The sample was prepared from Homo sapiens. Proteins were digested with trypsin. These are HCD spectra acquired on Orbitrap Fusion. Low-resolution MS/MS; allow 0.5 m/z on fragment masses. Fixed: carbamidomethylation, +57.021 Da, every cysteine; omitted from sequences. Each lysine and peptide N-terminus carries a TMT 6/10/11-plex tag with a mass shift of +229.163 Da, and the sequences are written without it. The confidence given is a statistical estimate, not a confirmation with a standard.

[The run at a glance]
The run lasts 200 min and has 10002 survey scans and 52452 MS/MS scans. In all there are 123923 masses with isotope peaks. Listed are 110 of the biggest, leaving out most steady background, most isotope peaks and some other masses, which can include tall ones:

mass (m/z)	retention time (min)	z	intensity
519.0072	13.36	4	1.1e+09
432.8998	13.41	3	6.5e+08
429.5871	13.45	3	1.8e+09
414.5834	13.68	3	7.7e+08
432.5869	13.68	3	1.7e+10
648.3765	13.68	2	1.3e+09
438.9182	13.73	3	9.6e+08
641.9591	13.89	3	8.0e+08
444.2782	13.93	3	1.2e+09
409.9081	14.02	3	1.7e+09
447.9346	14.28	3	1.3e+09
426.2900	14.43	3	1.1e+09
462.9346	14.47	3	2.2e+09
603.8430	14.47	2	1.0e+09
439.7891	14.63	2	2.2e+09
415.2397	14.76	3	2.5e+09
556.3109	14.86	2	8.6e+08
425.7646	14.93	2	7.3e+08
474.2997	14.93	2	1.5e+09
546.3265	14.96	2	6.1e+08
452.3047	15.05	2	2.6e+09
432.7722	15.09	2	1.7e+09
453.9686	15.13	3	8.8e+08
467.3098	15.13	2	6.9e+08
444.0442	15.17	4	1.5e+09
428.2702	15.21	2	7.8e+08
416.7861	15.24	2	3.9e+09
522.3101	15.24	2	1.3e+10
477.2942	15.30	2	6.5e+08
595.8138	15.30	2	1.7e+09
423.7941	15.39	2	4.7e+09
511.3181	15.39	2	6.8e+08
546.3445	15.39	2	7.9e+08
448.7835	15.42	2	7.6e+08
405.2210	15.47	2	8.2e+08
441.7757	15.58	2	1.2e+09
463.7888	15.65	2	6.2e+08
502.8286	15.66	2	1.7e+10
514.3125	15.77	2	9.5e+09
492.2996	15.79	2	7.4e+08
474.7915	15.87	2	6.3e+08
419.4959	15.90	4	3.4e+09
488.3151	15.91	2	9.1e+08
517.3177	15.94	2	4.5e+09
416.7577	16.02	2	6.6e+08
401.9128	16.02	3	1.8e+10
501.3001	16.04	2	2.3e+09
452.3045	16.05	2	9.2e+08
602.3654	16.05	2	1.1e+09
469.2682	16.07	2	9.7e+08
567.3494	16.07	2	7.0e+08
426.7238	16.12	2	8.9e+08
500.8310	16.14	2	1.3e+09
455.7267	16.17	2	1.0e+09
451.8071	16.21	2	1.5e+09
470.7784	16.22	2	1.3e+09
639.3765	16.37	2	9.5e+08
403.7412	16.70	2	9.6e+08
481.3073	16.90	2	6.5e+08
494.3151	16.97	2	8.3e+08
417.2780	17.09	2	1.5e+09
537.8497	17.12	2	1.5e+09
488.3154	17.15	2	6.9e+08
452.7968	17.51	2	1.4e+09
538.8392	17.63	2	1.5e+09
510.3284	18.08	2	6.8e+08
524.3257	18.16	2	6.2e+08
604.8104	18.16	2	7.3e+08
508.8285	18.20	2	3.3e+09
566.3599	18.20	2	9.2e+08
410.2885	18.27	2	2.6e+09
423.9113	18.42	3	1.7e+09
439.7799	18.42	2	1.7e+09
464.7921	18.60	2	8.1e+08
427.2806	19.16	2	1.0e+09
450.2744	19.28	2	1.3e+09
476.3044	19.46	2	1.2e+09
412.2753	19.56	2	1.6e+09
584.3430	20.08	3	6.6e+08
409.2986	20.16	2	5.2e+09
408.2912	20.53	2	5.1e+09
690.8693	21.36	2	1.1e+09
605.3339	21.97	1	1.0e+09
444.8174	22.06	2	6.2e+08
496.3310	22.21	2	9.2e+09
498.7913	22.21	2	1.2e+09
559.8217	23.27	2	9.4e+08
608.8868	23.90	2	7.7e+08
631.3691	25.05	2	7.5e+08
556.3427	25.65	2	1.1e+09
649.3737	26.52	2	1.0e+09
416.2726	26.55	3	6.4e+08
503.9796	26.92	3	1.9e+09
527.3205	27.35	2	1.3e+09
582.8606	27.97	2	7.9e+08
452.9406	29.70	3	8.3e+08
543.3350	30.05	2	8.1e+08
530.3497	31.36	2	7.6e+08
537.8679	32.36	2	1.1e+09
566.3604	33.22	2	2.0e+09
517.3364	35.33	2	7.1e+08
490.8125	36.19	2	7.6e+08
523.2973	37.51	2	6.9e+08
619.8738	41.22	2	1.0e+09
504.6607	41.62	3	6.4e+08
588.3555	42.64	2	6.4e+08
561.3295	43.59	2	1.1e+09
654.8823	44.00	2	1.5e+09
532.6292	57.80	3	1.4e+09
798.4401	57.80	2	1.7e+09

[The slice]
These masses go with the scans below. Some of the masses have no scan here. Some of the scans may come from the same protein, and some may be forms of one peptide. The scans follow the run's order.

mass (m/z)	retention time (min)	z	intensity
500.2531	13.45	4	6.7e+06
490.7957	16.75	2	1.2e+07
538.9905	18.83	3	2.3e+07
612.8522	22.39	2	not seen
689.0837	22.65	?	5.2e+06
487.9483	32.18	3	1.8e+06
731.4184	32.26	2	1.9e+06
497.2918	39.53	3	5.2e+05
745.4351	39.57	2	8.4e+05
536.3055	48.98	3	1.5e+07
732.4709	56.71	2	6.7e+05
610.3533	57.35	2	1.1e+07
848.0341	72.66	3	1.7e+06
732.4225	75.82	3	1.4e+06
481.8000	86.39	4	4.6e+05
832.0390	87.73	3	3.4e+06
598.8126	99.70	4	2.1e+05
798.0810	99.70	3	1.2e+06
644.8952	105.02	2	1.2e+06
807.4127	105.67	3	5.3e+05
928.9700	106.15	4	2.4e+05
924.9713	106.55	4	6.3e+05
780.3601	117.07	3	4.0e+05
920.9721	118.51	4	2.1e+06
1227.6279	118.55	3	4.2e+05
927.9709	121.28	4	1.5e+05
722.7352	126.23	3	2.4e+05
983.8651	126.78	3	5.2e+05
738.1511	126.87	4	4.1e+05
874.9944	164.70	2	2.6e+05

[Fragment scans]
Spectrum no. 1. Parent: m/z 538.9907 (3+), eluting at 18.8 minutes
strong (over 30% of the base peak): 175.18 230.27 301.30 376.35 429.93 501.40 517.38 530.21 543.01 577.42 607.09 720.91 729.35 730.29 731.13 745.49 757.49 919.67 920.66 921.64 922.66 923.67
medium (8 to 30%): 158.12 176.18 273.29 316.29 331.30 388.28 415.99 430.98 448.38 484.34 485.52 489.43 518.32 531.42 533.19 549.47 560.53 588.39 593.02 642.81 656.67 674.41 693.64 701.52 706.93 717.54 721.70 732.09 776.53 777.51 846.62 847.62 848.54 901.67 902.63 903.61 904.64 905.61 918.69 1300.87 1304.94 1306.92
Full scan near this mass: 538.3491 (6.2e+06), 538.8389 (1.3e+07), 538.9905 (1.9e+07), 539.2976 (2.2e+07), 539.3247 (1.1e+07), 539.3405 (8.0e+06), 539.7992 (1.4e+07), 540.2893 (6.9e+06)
Explained peaks: y1 175.18, y8²⁺ 501.40, b3 517.38, b8²⁺ 543.01, b11²⁺ 720.91, b5 701.52, b10²⁺ 642.81, y1-NH3 158.12, b3 isotope 518.32, y2 331.30, a3 489.43, precursor-H2O³⁺ 533.19
Interpretation: SLSPSVRQLSRR - 65%
Protein: Rho guanine nucleotide exchange factor 17 (ARHGEF17, Q96PE2), if the peptide is right

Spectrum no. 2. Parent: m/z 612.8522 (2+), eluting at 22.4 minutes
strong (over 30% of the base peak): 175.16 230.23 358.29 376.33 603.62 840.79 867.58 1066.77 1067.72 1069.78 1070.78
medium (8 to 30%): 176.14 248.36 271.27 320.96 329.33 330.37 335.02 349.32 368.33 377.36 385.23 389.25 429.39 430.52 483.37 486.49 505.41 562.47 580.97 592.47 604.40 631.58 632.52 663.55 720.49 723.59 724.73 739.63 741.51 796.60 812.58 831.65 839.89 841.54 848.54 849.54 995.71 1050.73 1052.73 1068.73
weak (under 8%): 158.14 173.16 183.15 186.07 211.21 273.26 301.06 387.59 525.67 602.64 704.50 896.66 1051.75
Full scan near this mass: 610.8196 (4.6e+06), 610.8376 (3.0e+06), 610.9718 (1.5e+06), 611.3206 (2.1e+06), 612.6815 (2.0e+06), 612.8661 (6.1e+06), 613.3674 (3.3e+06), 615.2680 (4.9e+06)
Explained peaks: y1 376.33, precursor-H2O²⁺ 603.62, y1-H2O 358.29, b1 377.36, b6 849.54, y3 562.47, y5 720.49, a1 349.32, b3 592.47, y6 848.54, b2 505.41, b4 663.55
Interpretation: FQSAADK - 95%
Protein: Protein max (MAX, P61244)

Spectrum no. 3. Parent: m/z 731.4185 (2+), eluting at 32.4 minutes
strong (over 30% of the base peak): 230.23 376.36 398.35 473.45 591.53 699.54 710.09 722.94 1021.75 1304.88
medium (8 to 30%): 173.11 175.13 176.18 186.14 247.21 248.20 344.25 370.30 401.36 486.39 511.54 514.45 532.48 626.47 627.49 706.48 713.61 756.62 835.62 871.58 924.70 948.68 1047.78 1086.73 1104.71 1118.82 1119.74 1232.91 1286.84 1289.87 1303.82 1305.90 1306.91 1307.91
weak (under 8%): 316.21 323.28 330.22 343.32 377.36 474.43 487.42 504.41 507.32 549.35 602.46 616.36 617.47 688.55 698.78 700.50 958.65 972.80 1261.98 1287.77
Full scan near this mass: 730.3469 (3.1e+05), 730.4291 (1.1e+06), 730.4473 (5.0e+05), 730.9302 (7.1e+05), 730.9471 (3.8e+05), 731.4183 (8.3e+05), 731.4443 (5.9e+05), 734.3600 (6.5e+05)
Explained peaks: y3 591.53, y1 376.36, b6 871.58, b3 514.45, b2 401.36, y6 948.68, a3 or y2-H2O 486.39, y4 706.48, y8 1118.82, b1 344.25, b4 627.49, b8 1086.73, y5 835.62, b5 756.62, y8 isotope 1119.74, a1 316.21, y2 504.41, y1 isotope 377.36, y4-H2O 688.55, b7 958.65
Interpretation: NGILEDSQK - 99%
Protein: Zinc finger CCCH domain-containing protein 13 (ZC3H13, Q5T200)

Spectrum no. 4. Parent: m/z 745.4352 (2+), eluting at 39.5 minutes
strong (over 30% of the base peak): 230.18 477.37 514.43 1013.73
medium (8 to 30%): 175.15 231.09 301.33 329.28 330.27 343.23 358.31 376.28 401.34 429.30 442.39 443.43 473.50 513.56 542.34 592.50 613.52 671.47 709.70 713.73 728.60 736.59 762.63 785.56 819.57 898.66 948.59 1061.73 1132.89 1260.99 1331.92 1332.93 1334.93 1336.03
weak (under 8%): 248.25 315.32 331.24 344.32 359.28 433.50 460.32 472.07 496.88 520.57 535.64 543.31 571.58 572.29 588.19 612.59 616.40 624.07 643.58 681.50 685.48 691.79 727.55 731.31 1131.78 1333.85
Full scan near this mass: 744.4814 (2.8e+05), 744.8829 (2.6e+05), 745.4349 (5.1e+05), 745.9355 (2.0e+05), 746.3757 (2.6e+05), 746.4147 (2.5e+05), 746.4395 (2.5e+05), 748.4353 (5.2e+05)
Explained peaks: y2 477.37, b8 1013.73, a3 514.43, b1 358.31, b2 429.30, b5 728.60, b4 671.47, y6 819.57, y1 376.28, a1 330.27, y7 948.59, b3 542.34, y8 1061.73, y5 762.63, b6 785.56, precursor-H2O²⁺ 736.59, b7 898.66, y3 592.50, a2 401.34, a4 643.58, b3 isotope 543.31, y2-NH3 460.32
Interpretation: QALEGGLDTK - 99%
Protein: Ski oncogene (SKI, P12755)

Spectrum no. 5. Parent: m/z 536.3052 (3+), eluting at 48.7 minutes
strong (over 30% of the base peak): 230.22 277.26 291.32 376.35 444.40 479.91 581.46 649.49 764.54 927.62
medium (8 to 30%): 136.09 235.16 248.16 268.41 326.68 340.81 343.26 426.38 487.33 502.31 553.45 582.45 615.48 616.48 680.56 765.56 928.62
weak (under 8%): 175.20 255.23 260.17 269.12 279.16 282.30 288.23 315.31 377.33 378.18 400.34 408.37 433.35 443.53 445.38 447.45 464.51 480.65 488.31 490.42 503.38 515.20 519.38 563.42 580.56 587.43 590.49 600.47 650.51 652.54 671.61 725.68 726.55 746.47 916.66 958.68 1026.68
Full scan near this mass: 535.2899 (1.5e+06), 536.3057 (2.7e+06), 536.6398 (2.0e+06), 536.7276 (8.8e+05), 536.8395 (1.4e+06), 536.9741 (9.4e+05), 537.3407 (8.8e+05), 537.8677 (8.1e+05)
Explained peaks: b3 581.46, b3²⁺ 291.32, b2 444.40, y1 376.35, y5 927.62, y4 764.54, y3 649.49, b6²⁺ 479.91, b4²⁺ 340.81, imm Y 136.09, a3 553.45, b4 680.56, b1 343.26, y5 isotope 928.62, y4 isotope 765.56, b2-H2O 426.38, y3 isotope 650.51, b3-H2O 563.42, b2 isotope 445.38, a1 315.31, b6 958.68, y5²⁺ 464.51, y1 isotope 377.33, y6 1026.68, y2-NH3 519.38, y4-H2O 746.47
Interpretation: LTHVYDLCK - 99%
Protein: DNA-directed RNA polymerase II subunit RPB1 (POLR2A, P24928)

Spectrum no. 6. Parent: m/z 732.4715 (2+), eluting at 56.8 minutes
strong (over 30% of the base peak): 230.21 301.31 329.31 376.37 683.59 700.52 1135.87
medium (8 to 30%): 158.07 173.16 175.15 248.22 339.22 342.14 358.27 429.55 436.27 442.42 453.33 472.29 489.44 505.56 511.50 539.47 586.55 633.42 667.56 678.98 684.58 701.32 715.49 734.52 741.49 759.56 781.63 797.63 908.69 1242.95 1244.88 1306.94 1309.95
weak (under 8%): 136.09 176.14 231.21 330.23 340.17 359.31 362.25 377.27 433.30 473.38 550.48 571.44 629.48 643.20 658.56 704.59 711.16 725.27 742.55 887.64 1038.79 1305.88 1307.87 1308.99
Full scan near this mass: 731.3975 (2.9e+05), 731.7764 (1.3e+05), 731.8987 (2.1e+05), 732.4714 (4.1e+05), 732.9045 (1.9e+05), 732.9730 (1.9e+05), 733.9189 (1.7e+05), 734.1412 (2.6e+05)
Explained peaks: y4 683.59, b1 329.31, y1 376.37, a1 301.31, y8 1135.87, b5 781.63, y3 586.55, y5 797.63, b4 667.56, b3 539.47, y2 489.44, y6-NH3 908.69, y4 isotope 684.58, a3 511.50, y7 1038.79, y1 isotope 377.27
Interpretation: VPLQNPPIK - 99%
Protein: Dedicator of cytokinesis protein 8 (DOCK8, Q8NF50)

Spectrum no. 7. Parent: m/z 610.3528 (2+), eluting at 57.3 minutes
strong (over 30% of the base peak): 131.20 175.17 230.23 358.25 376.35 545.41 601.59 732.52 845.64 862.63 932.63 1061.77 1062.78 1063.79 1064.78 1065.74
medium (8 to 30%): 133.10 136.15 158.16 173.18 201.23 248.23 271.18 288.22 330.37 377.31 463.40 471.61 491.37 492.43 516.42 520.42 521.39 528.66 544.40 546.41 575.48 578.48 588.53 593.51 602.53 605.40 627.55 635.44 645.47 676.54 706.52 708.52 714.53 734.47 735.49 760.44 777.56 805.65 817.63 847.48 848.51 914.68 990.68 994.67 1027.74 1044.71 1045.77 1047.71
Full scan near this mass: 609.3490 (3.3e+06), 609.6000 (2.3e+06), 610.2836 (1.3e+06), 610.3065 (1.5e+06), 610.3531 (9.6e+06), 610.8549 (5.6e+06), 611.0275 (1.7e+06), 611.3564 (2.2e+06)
Explained peaks: y1 175.17, b1 358.25, y7 862.63, b4 732.52, b6 932.63, b5 845.64, precursor-H2O²⁺ 601.59, a1 330.37, y6 676.54, b6-H2O 914.68, b3 645.47, b4-H2O 714.53, b2 544.40, a5 817.63, y5 575.48, b7-H2O 1027.74, b7 1045.77, b3-H2O 627.55, a2 516.42, y2 288.22
Interpretation: QWTSLSLR - 99%
Protein: LIM domain and actin-binding protein 1 (LIMA1, Q9UHB6)

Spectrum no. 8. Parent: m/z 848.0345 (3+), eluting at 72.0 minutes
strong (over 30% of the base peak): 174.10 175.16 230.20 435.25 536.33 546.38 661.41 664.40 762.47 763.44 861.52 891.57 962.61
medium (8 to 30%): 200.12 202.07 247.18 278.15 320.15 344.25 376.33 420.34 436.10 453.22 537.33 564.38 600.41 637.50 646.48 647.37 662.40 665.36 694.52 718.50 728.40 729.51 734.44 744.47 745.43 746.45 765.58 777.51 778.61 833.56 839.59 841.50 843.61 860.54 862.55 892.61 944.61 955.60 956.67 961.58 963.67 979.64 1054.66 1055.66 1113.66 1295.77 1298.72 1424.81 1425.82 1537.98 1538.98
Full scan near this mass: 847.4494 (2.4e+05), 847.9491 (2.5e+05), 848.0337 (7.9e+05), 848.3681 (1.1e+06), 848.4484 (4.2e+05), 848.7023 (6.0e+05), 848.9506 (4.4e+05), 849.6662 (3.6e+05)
Explained peaks: b5 762.47, b4 661.41, b6 861.52, y1 175.16, b5 isotope 763.44, b7 962.61, b3 546.38, y3-H2O 435.25, b5-H2O 744.47, b6 isotope 862.55, b7-H2O 944.61, a6 833.56, y5 728.40, b4 isotope 662.40, b10 1424.81, y3 453.22, b10 isotope 1425.82, b9 1295.77, y7 955.60, y6 841.50, b7 isotope 963.67, y4 600.41, y5 isotope 729.51, b1 344.25, a5 734.44, y3-H2O isotope 436.10
Interpretation: NSDDTVTW[+31.9898]DEYNIQM[+15.9949]YDR - 85%
Protein: Reticulocalbin-2 (RCN2, Q14257)

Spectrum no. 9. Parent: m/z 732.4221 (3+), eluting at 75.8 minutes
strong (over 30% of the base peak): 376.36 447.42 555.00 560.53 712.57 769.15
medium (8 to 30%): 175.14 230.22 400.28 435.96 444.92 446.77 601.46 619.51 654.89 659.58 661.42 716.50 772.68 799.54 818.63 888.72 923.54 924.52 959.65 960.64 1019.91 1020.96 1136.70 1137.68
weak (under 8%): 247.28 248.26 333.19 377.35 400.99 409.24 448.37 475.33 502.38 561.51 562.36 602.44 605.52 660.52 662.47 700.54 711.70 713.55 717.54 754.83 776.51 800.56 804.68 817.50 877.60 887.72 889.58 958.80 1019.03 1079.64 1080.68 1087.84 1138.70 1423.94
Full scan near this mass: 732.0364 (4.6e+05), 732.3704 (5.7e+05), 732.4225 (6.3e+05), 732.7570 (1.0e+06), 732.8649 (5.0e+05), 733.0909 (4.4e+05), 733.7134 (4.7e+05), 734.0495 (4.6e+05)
Explained peaks: b8²⁺ 712.57, b9²⁺ 769.15, y3 560.53, y2 447.42, y1 376.36, b5²⁺ 555.00, b10²⁺ 818.63, b3²⁺ 446.77, y4 659.58, b6²⁺ 619.51, y12²⁺ 888.72, y5 772.68, b7²⁺ 654.89, y8 1087.84, y3 isotope 561.51, a5 1080.68, b8 1423.94, y4 isotope 660.52, y2 isotope 448.37, y6 887.72, y1 isotope 377.35, y7 958.80
Interpretation: W[+3.9949]KDTDEADLVLAK - 85%
Protein: Chromobox protein homolog 5 (CBX5, P45973)

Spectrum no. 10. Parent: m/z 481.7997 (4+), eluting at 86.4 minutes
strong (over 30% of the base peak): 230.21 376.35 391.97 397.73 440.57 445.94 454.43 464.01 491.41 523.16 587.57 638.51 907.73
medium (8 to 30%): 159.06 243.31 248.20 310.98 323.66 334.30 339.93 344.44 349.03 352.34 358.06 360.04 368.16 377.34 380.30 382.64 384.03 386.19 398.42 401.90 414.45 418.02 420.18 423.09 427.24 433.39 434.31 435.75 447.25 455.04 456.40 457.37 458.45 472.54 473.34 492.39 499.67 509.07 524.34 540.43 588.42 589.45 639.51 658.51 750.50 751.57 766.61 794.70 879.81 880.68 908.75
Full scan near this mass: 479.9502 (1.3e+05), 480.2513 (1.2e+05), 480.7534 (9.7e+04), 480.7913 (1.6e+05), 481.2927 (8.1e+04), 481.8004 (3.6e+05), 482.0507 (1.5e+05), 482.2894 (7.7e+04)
Explained peaks: b6²⁺ 454.43, y1 376.35, y3 638.51, b7²⁺ 523.16, y2 491.41, b8²⁺ 587.57, b5²⁺ 397.73, b8³⁺ 391.97, b6 907.73, y4 751.57, b5 794.70, y3 isotope 639.51, y1 isotope 377.34, y2 isotope 492.39, b6 isotope 908.75
Interpretation: RPLVVIHELFDK - 99%
Protein: Protein HIRA (HIRA, P54198)

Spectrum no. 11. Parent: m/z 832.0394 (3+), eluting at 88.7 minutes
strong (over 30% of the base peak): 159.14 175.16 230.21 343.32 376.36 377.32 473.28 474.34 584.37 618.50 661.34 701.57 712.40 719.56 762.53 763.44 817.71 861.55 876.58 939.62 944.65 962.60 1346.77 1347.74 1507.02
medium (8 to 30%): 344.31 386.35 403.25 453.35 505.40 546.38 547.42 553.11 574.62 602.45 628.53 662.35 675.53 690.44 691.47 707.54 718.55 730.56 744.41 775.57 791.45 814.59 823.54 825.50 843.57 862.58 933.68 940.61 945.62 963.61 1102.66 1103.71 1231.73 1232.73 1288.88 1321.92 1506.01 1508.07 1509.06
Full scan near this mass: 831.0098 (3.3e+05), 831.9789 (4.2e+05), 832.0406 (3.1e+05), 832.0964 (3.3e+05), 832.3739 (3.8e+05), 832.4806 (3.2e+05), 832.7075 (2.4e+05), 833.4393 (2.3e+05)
Relative to scan 8, the neutral mass is about 47.99 Da lighter. Recurring here: that scan's b3, b4, b5, b6, b7, y1 and y3.
Explained peaks: b5 762.53, b4 661.34, b6 861.55, imm W 159.14, y1 175.16, y10 1346.77, b7-H2O 944.65, b7 962.60, y5 712.40, y10 isotope 1347.74, b5 isotope 763.44, y7 939.62, y4 584.37, y12²⁺ 817.71, y8 1102.66, b6 isotope 862.58, b6-H2O 843.57, b3 546.38, y3 453.35, y6 825.50, y8 isotope 1103.71, y9 1231.73, b7-H2O isotope 945.62, a2 403.25, b5-H2O 744.41, b7 isotope 963.61, y7 isotope 940.61, b4 isotope 662.35, y9 isotope 1232.73
Interpretation: NSDDTVTWDEYNIQMYDR - 99%
Protein: Reticulocalbin-2 (RCN2, Q14257)

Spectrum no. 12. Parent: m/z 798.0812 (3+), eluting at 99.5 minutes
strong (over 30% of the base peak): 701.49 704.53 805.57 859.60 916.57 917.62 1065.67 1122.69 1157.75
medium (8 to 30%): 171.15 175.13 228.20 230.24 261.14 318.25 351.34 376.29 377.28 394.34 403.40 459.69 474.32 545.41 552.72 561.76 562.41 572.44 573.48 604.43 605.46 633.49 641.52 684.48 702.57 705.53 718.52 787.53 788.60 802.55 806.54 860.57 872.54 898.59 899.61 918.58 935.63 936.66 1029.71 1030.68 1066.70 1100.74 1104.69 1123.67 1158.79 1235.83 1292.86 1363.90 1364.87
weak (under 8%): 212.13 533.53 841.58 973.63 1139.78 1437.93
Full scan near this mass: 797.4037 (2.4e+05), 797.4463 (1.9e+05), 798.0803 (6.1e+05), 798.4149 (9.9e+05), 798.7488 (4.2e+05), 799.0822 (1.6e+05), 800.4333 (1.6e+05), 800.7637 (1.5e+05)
Explained peaks: y9 916.57, b9 1122.69, y6 701.49, b6 805.57, b5 704.53, y8 859.60, y12 1157.75, b8 1065.67, y9 isotope 917.62, y10 1029.71, b7 936.66, b9 isotope 1123.67, b4 633.49, b3 562.41, y6-NH3 684.48, y9-H2O 898.59, y5 604.43, y1 175.13, b6²⁺ 403.40, y6 isotope 702.57, y6²⁺ 351.34, b6 isotope 806.54, b12 1363.90, b9-H2O 1104.69, y12 isotope 1158.79, b11 1292.86, y7 802.55, b8 isotope 1066.70, y10 isotope 1030.68, y11 1100.74, y8 isotope 860.57, b10 1235.83, y5 isotope 605.46, b3-NH3 545.41, b12 isotope 1364.87, b5 isotope 705.53, b8²⁺ 533.53, y12-H2O 1139.78, y8-H2O 841.58
Interpretation: FGQAATMEGIGAIGGTPPAFNR - 99%
Protein: Non-POU domain-containing octamer-binding protein (NONO, Q15233)

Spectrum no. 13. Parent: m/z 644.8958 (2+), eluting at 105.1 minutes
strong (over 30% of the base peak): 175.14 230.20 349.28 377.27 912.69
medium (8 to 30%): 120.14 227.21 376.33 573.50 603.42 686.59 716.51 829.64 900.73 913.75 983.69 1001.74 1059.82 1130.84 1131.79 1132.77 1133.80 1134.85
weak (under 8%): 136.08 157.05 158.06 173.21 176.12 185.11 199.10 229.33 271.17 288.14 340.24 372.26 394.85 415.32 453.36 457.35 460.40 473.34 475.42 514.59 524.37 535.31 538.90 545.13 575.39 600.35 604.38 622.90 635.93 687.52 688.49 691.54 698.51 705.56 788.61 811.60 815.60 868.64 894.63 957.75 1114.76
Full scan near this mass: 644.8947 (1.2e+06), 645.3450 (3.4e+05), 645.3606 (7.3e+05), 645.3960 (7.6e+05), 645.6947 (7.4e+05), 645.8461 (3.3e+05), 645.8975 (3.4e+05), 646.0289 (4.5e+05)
Explained peaks: y8 912.69, b1 377.27, a1 349.28, y1 175.14, b4 716.51, b3 603.42, imm F 120.14, b6 900.73, b5 829.64, y6 686.59, y8 isotope 913.75, b7 1001.74, b7-H2O 983.69, y5 573.50, b3 isotope 604.38, y8-H2O 894.63, b5-H2O 811.60, b4-H2O 698.51, b8 1114.76, y4 460.40, y3-NH3 372.26, y6 isotope 687.52, y7 815.60, a3 575.39
Interpretation: FPEILATLR - 99%
Protein: Protein HIRA (HIRA, P54198)

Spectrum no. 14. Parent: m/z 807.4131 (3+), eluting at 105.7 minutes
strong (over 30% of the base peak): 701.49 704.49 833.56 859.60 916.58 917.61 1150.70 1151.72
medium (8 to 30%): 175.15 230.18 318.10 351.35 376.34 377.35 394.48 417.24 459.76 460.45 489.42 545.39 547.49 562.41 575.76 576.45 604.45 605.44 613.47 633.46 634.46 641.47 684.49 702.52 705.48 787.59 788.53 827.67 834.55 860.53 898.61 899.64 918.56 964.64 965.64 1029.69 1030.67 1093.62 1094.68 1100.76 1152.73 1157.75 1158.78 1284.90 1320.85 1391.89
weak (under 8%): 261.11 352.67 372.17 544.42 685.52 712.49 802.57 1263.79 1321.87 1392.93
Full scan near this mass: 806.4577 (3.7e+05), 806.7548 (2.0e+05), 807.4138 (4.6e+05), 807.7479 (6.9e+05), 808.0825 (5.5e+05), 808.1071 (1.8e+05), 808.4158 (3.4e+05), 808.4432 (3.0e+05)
Compared with scan 12, this peptide measures about 28.00 Da heavier. The peaks in common include scan 12's y6, y6²⁺, y7, y8, y9, y10, y11 and y12. Moved by the same mass, divided by the ion's charge: scan 12's b6 to 833.56, b7 to 964.64, b8 to 1093.62, b8²⁺ to 547.49, b9 to 1150.70.
Explained peaks: y9 916.58, b9 1150.70, y6 701.49, b9 isotope 1151.72, b6 833.56, y9 isotope 917.61, y8 859.60, b5 704.49, y6 isotope 702.52, b8 1093.62, b7 964.64, y12 1157.75, b6 isotope 834.55, y10 1029.69, b4 633.46, y12 isotope 1158.78, y6-NH3 684.49, y9-H2O 898.61, y5 604.45, y10 isotope 1030.67, b5 isotope 705.48, b8²⁺ 547.49, b3 562.41, b7 isotope 965.64, y6²⁺ 351.35, y9-H2O isotope 899.64, b8 isotope 1094.68, b3-NH3 545.39, y4-H2O 489.42, b11 1320.85, y1 175.15, b12 1391.89, b4 isotope 634.46, y11 1100.76, b12 isotope 1392.93, b3-H2O 544.42, b11 isotope 1321.87, b10 1263.79, y6-NH3 isotope 685.52, y7 802.57
Interpretation: FGQAAT[+27.9949]MEGIGAIGGTPPAFNR - 90%
Protein: Non-POU domain-containing octamer-binding protein (NONO, Q15233)

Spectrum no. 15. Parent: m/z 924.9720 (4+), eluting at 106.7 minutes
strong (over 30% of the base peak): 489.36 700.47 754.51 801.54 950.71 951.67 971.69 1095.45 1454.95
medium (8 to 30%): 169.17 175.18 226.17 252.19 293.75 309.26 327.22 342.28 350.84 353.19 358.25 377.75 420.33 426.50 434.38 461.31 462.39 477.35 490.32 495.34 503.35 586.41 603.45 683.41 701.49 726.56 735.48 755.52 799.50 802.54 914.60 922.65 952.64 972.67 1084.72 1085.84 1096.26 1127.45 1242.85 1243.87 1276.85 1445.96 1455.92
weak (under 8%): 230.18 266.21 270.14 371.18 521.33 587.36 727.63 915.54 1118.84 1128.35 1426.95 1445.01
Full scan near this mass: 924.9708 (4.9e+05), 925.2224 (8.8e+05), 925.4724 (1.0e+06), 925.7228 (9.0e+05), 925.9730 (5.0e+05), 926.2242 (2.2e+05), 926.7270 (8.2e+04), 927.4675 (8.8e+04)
Explained peaks: y6 700.47, b6 754.51, b8 950.71, b3 489.36, y9 971.69, y7 801.54, y14 1454.95, b8 isotope 951.67, b6 isotope 755.52, y22²⁺ 1127.45, y6 isotope 701.49, a8 922.65, y9 isotope 972.67, y10 1084.72, b4 586.41, y14 isotope 1455.92, y12 1242.85, b3 isotope 490.32, a6 726.56, y7 isotope 802.54, b5 or y6-NH3 683.41, y8 914.60, y6²⁺ 350.84, y5 603.45, b2 358.25, b12 1276.85, y10 isotope 1085.84, b7²⁺ 426.50, y12 isotope 1243.87, y1 175.18, a3 461.31, b14 isotope 1445.96, b14 1445.01, b4 isotope 587.36, b14-H2O 1426.95, y8 isotope 915.54
Interpretation: GAMPPAPVPAGTPAPPGPATMM[+15.9949]PDGTLGLTPPTTER - 50%; else GAMPPAPVPAGTPAPPGPATM[+15.9949]MPDGTLGLTPPTTER - 45%
Positional isomers that this scan does not fully resolve.
Protein: Non-POU domain-containing octamer-binding protein (NONO, Q15233)

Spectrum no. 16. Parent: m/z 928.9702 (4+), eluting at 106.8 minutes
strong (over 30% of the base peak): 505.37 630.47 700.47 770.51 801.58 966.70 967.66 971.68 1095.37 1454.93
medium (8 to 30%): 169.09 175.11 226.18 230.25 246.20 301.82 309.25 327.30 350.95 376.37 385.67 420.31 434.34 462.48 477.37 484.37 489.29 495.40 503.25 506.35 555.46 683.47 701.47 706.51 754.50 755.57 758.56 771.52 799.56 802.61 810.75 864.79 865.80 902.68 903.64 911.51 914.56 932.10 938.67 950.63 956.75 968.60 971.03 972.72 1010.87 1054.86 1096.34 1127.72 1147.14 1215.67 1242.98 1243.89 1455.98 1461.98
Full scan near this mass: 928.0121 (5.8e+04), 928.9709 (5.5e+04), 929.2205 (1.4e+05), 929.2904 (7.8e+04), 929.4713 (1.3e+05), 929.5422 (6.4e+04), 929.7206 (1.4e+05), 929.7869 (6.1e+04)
Explained peaks: y6 700.47, b8 966.70, y7 801.58, b8 isotope 967.66, b6 770.51, y9 971.68, b3 505.37, y14 1454.93, y6 isotope 701.47, y8 914.56, y4-NH3 489.29, y9 isotope 972.72, y1 175.11, a3 477.37, y6-NH3 683.47, b6 isotope 771.52, y14 isotope 1455.98, a8 938.67, y7 isotope 802.61, y6²⁺ 350.95, y12 1242.98, y12 isotope 1243.89
Interpretation: GAM[+15.9949]PPAPVPAGTPAPPGPATMM[+15.9949]PDGTLGLTPPTTER - 45%; else GAM[+15.9949]PPAPVPAGTPAPPGPATM[+15.9949]MPDGTLGLTPPTTER - 40%
Positional isomers that this scan does not fully resolve.
Protein: Non-POU domain-containing octamer-binding protein (NONO, Q15233)

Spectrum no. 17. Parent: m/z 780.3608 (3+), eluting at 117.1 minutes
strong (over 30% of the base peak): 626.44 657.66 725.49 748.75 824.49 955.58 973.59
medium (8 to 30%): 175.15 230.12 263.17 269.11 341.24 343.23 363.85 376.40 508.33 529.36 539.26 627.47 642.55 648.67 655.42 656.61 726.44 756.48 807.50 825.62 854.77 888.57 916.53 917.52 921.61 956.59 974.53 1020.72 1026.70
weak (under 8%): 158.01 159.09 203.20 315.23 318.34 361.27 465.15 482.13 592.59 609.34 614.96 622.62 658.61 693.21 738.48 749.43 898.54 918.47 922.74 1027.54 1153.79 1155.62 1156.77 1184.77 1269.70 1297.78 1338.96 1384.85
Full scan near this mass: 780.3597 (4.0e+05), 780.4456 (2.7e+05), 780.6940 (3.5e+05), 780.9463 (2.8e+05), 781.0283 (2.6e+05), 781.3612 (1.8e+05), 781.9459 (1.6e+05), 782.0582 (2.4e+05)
Explained peaks: y6 725.49, y5 626.44, b9²⁺ 657.66, y7 824.49, b6 973.59, y8 955.58, b5 or y16²⁺ 916.53, b4 756.48, b3 655.42, b6 isotope 974.53, y8 isotope 956.59, y9 1026.70, y4 539.26, y7 isotope 825.62, b2 508.33, y1 175.15, y6 isotope 726.44, b3 isotope 656.61, a5 888.57, b9-H2O²⁺ 648.67, y7-NH3 807.50, b11-H2O²⁺ 749.43, y2-NH3 318.34, y9 isotope 1027.54, b10 1384.85, b1 361.27, y10 1155.62, b5-H2O 898.54, y10 isotope 1156.77, b10²⁺ 693.21, b4-H2O 738.48, y3 482.13, b8 1184.77, y11 1269.70, y5-NH3 609.34
Interpretation: MFFTCGPNEAMVVSGFCR - 99%
Protein: Flotillin-1 (FLOT1, O75955)

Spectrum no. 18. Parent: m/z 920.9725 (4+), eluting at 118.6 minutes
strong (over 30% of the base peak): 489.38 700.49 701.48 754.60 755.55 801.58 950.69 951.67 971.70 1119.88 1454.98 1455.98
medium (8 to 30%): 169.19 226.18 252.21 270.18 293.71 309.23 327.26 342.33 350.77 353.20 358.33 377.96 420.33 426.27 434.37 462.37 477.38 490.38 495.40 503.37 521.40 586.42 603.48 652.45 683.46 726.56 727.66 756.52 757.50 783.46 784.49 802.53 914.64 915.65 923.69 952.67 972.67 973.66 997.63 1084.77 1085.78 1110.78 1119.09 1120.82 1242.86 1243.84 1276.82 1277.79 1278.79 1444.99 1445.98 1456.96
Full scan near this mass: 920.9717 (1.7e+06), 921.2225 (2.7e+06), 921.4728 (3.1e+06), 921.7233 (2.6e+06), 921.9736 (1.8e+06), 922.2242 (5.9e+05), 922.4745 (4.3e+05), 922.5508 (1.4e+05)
Explained peaks: y6 700.49, b8 950.69, b6 754.60, b3 489.38, b8 isotope 951.67, y9 971.70, b6 isotope 755.55, y6 isotope 701.48, y14 1454.98, y7 801.58, y14 isotope 1455.98, y9 isotope 972.67, y7 isotope 802.53, y22²⁺ 1119.09, b3 isotope 490.38, y8 914.64, y12 1242.86, b19-H2O²⁺ 923.69, a6 726.56, y12 isotope 1243.84, b5 or y6-NH3 683.46, y10 1084.77, b4 or y5-NH3 586.42, y5 603.48, b2 358.33, b12 1276.82, b14 1444.99, y8 isotope 915.65, b14 isotope 1445.98, y10 isotope 1085.78
Interpretation: GAMPPAPVPAGTPAPPGPATMMPDGTLGLTPPTTER - 90%
Protein: Non-POU domain-containing octamer-binding protein (NONO, Q15233)

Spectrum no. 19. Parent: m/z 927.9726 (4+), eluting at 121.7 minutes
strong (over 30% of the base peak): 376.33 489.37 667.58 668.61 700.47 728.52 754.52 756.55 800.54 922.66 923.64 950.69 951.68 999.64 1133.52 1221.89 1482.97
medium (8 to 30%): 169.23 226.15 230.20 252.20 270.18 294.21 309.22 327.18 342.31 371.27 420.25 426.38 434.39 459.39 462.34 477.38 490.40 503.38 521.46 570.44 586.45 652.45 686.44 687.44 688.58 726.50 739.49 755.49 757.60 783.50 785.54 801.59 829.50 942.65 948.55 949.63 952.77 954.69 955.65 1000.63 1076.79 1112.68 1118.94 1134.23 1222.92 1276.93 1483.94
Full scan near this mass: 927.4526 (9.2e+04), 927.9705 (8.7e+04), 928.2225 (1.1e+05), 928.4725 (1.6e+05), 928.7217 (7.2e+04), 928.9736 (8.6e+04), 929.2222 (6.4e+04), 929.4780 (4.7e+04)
Explained peaks: b8 950.69, b6 754.52, a8 922.66, b8 isotope 951.68, b3 489.37, y9 999.64, y22²⁺ 1133.52, y6 700.47, y14 1482.97, b6 isotope 755.49, a6 726.50, y14 isotope 1483.94, y7 829.50, b3 isotope 490.40, b4 586.45, b13²⁺ 687.44, y9 isotope 1000.63, b12 1276.93, y10 1112.68, y8 942.65
Interpretation: GAMPPAPVPAGTPAPPGPATMMPDGTLGLT[+27.9949]PPTTER - 15%; else GAMPPAPVPAGTPAPPGPATMMPDGTLGLTPPT[+27.9949]TER - 10%; else GAMPPAPVPAGTPAPPGPATMMPDGTLGLTPPTT[+27.9949]ER - 10%
Positional isomers that this scan does not fully resolve.
Protein: Non-POU domain-containing octamer-binding protein (NONO, Q15233), if the peptide is right

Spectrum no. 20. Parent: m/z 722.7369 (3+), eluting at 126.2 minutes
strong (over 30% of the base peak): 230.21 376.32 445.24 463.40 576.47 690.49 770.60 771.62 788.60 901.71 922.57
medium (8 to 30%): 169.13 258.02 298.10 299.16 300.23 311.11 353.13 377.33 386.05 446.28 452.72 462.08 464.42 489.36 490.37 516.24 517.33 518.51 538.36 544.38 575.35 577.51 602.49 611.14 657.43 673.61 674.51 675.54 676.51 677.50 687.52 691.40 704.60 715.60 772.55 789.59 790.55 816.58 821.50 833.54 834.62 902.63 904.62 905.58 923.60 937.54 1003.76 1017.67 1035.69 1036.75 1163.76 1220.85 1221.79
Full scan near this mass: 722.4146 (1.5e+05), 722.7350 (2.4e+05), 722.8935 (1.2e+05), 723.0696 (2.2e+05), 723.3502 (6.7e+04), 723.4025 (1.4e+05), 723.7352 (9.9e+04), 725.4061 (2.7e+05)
Explained peaks: y2 463.40, y1 376.32, b6 922.57, y3 576.47, b4 690.49, y10²⁺ 673.61, b6-H2O 904.62, b5 821.50, b7 1035.69, y1 isotope 377.33, b9 1220.85, y2 isotope 464.42, y5 833.54, b6 isotope 923.60, b9²⁺ 611.14, y4 704.60, b6-H2O isotope 905.58, y4-NH3 687.52, b3 575.35, y3 isotope 577.51, b9 isotope 1221.79, b8 1163.76, b7²⁺ 518.51, y7 1003.76, b4 isotope 691.40, y5 isotope 834.62, b7 isotope 1036.75, y5-NH3 816.58
Interpretation: MLTDMTLQGIEQISK - 99%
Protein: DNA-directed RNA polymerase II subunit RPB1 (POLR2A, P24928)

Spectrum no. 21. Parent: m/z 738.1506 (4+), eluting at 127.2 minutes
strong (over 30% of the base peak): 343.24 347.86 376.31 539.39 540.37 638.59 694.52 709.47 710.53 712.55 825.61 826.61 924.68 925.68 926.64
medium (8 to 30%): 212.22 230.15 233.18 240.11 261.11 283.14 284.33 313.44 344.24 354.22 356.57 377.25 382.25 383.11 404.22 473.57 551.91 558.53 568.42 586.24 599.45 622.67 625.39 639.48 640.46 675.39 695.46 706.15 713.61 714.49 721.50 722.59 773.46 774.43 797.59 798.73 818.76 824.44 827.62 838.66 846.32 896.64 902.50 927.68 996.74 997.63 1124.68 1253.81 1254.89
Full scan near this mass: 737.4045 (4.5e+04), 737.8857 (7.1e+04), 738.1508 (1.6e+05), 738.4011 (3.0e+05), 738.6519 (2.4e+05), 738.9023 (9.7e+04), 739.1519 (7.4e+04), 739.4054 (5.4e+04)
Explained peaks: y2 539.39, b6 825.61, b7 924.68, y1 376.31, b5 or y11²⁺ 712.55, y3 638.59, b6 isotope 826.61, b5-H2O 694.52, b1 343.24, y4 709.47, y3 isotope 639.48, y1 isotope 377.25, b4 625.39, a6 797.59, b3 568.42, b5-H2O isotope 695.46, y7 996.74, y9 1253.81, y8 1124.68, y5 838.66, a7 896.64
Interpretation: LPQGSLVPYMPNAVEQASEAVYK - 99%
Protein: FAD synthase (FLAD1, Q8NFF5)

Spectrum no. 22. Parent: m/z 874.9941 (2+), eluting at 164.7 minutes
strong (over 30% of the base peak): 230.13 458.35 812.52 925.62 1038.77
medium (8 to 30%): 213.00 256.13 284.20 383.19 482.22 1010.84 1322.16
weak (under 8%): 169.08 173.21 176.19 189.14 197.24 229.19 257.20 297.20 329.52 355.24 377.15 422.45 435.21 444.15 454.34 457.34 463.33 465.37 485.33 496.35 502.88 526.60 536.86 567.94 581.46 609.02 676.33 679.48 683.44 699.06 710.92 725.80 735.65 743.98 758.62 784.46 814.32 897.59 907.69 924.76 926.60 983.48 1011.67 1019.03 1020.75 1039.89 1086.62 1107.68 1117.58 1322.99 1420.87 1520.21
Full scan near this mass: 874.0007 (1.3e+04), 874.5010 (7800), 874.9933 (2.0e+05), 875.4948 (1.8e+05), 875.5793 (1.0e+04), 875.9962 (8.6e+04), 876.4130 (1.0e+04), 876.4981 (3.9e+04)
Explained peaks: b7 1038.77, b6 925.62, y2 230.13, b5 812.52, b2 458.35, y2-NH3 213.00, b9 1322.16, a7 1010.84, a6 897.59, b6 isotope 926.60, b7 isotope 1039.89, b10 1420.87, b4 683.44, b9 isotope 1322.99, b7-H2O 1020.75, a5 784.46, b6-H2O 907.69, b8-H2O 1117.58
Interpretation: LDPQELLPWVVPN - 99%
Protein: Reticulocalbin-2 (RCN2, Q14257)

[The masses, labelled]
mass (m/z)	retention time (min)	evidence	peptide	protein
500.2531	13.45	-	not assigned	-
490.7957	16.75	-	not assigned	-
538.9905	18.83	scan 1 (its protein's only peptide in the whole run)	SLSPSVRQLSRR (uncertain)	ARHGEF17, if the peptide is right (rests on one peptide)
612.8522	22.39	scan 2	FQSAADK	MAX
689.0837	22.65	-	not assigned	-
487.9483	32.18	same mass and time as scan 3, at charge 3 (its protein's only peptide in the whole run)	NGILEDSQK	ZC3H13 (rests on one peptide)
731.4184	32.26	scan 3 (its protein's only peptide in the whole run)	NGILEDSQK	ZC3H13 (rests on one peptide)
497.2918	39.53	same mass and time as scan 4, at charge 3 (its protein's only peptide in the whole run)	QALEGGLDTK	SKI (rests on one peptide)
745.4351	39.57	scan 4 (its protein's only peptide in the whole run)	QALEGGLDTK	SKI (rests on one peptide)
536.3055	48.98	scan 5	LTHVYDLCK	POLR2A
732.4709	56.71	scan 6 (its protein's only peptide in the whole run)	VPLQNPPIK	DOCK8 (rests on one peptide)
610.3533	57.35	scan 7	QWTSLSLR	LIMA1
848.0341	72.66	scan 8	NSDDTVTW[+31.9898]DEYNIQM[+15.9949]YDR	RCN2
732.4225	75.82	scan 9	W[+3.9949]KDTDEADLVLAK	CBX5
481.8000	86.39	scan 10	RPLVVIHELFDK	HIRA
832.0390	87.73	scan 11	NSDDTVTWDEYNIQMYDR	RCN2
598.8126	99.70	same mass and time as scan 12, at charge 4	FGQAATMEGIGAIGGTPPAFNR	NONO
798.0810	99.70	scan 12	FGQAATMEGIGAIGGTPPAFNR	NONO
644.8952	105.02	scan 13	FPEILATLR	HIRA
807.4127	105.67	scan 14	FGQAAT[+27.9949]MEGIGAIGGTPPAFNR	NONO
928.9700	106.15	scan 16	GAM[+15.9949]PPAPVPAGTPAPPGPATMM[+15.9949]PDGTLGLTPPTTER (site uncertain)	NONO
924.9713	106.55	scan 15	GAMPPAPVPAGTPAPPGPATMM[+15.9949]PDGTLGLTPPTTER (site uncertain)	NONO
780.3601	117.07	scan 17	MFFTCGPNEAMVVSGFCR	FLOT1
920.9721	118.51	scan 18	GAMPPAPVPAGTPAPPGPATMMPDGTLGLTPPTTER	NONO
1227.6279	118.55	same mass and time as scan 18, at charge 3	GAMPPAPVPAGTPAPPGPATMMPDGTLGLTPPTTER	NONO
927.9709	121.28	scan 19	GAMPPAPVPAGTPAPPGPATMMPDGTLGLT[+27.9949]PPTTER (only a guess)	NONO, if the peptide is right
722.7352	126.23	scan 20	MLTDMTLQGIEQISK	POLR2A
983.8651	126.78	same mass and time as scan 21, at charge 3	LPQGSLVPYMPNAVEQASEAVYK	FLAD1
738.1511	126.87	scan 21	LPQGSLVPYMPNAVEQASEAVYK	FLAD1
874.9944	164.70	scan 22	LDPQELLPWVVPN	RCN2

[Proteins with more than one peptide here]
- Scans 5 and 20: 2 peptides of DNA-directed RNA polymerase II subunit RPB1 (POLR2A, P24928). These scans cover residues 141-149 and 1292-1306 of its 1970 residues.
- Scans 8, 11 and 22: 2 peptides of Reticulocalbin-2 (RCN2, Q14257). These scans cover residues 112-129 and 247-259 of its 317 residues.
- Scans 10 and 13: 2 peptides of Protein HIRA (HIRA, P54198). These scans cover residues 163-171 and 318-329 of its 1017 residues.
- Scans 12, 14, 15, 16 and 18: 2 peptides of Non-POU domain-containing octamer-binding protein (NONO, Q15233). These scans cover residues 399-456 of its 471 residues. Scan 19 may belong here too.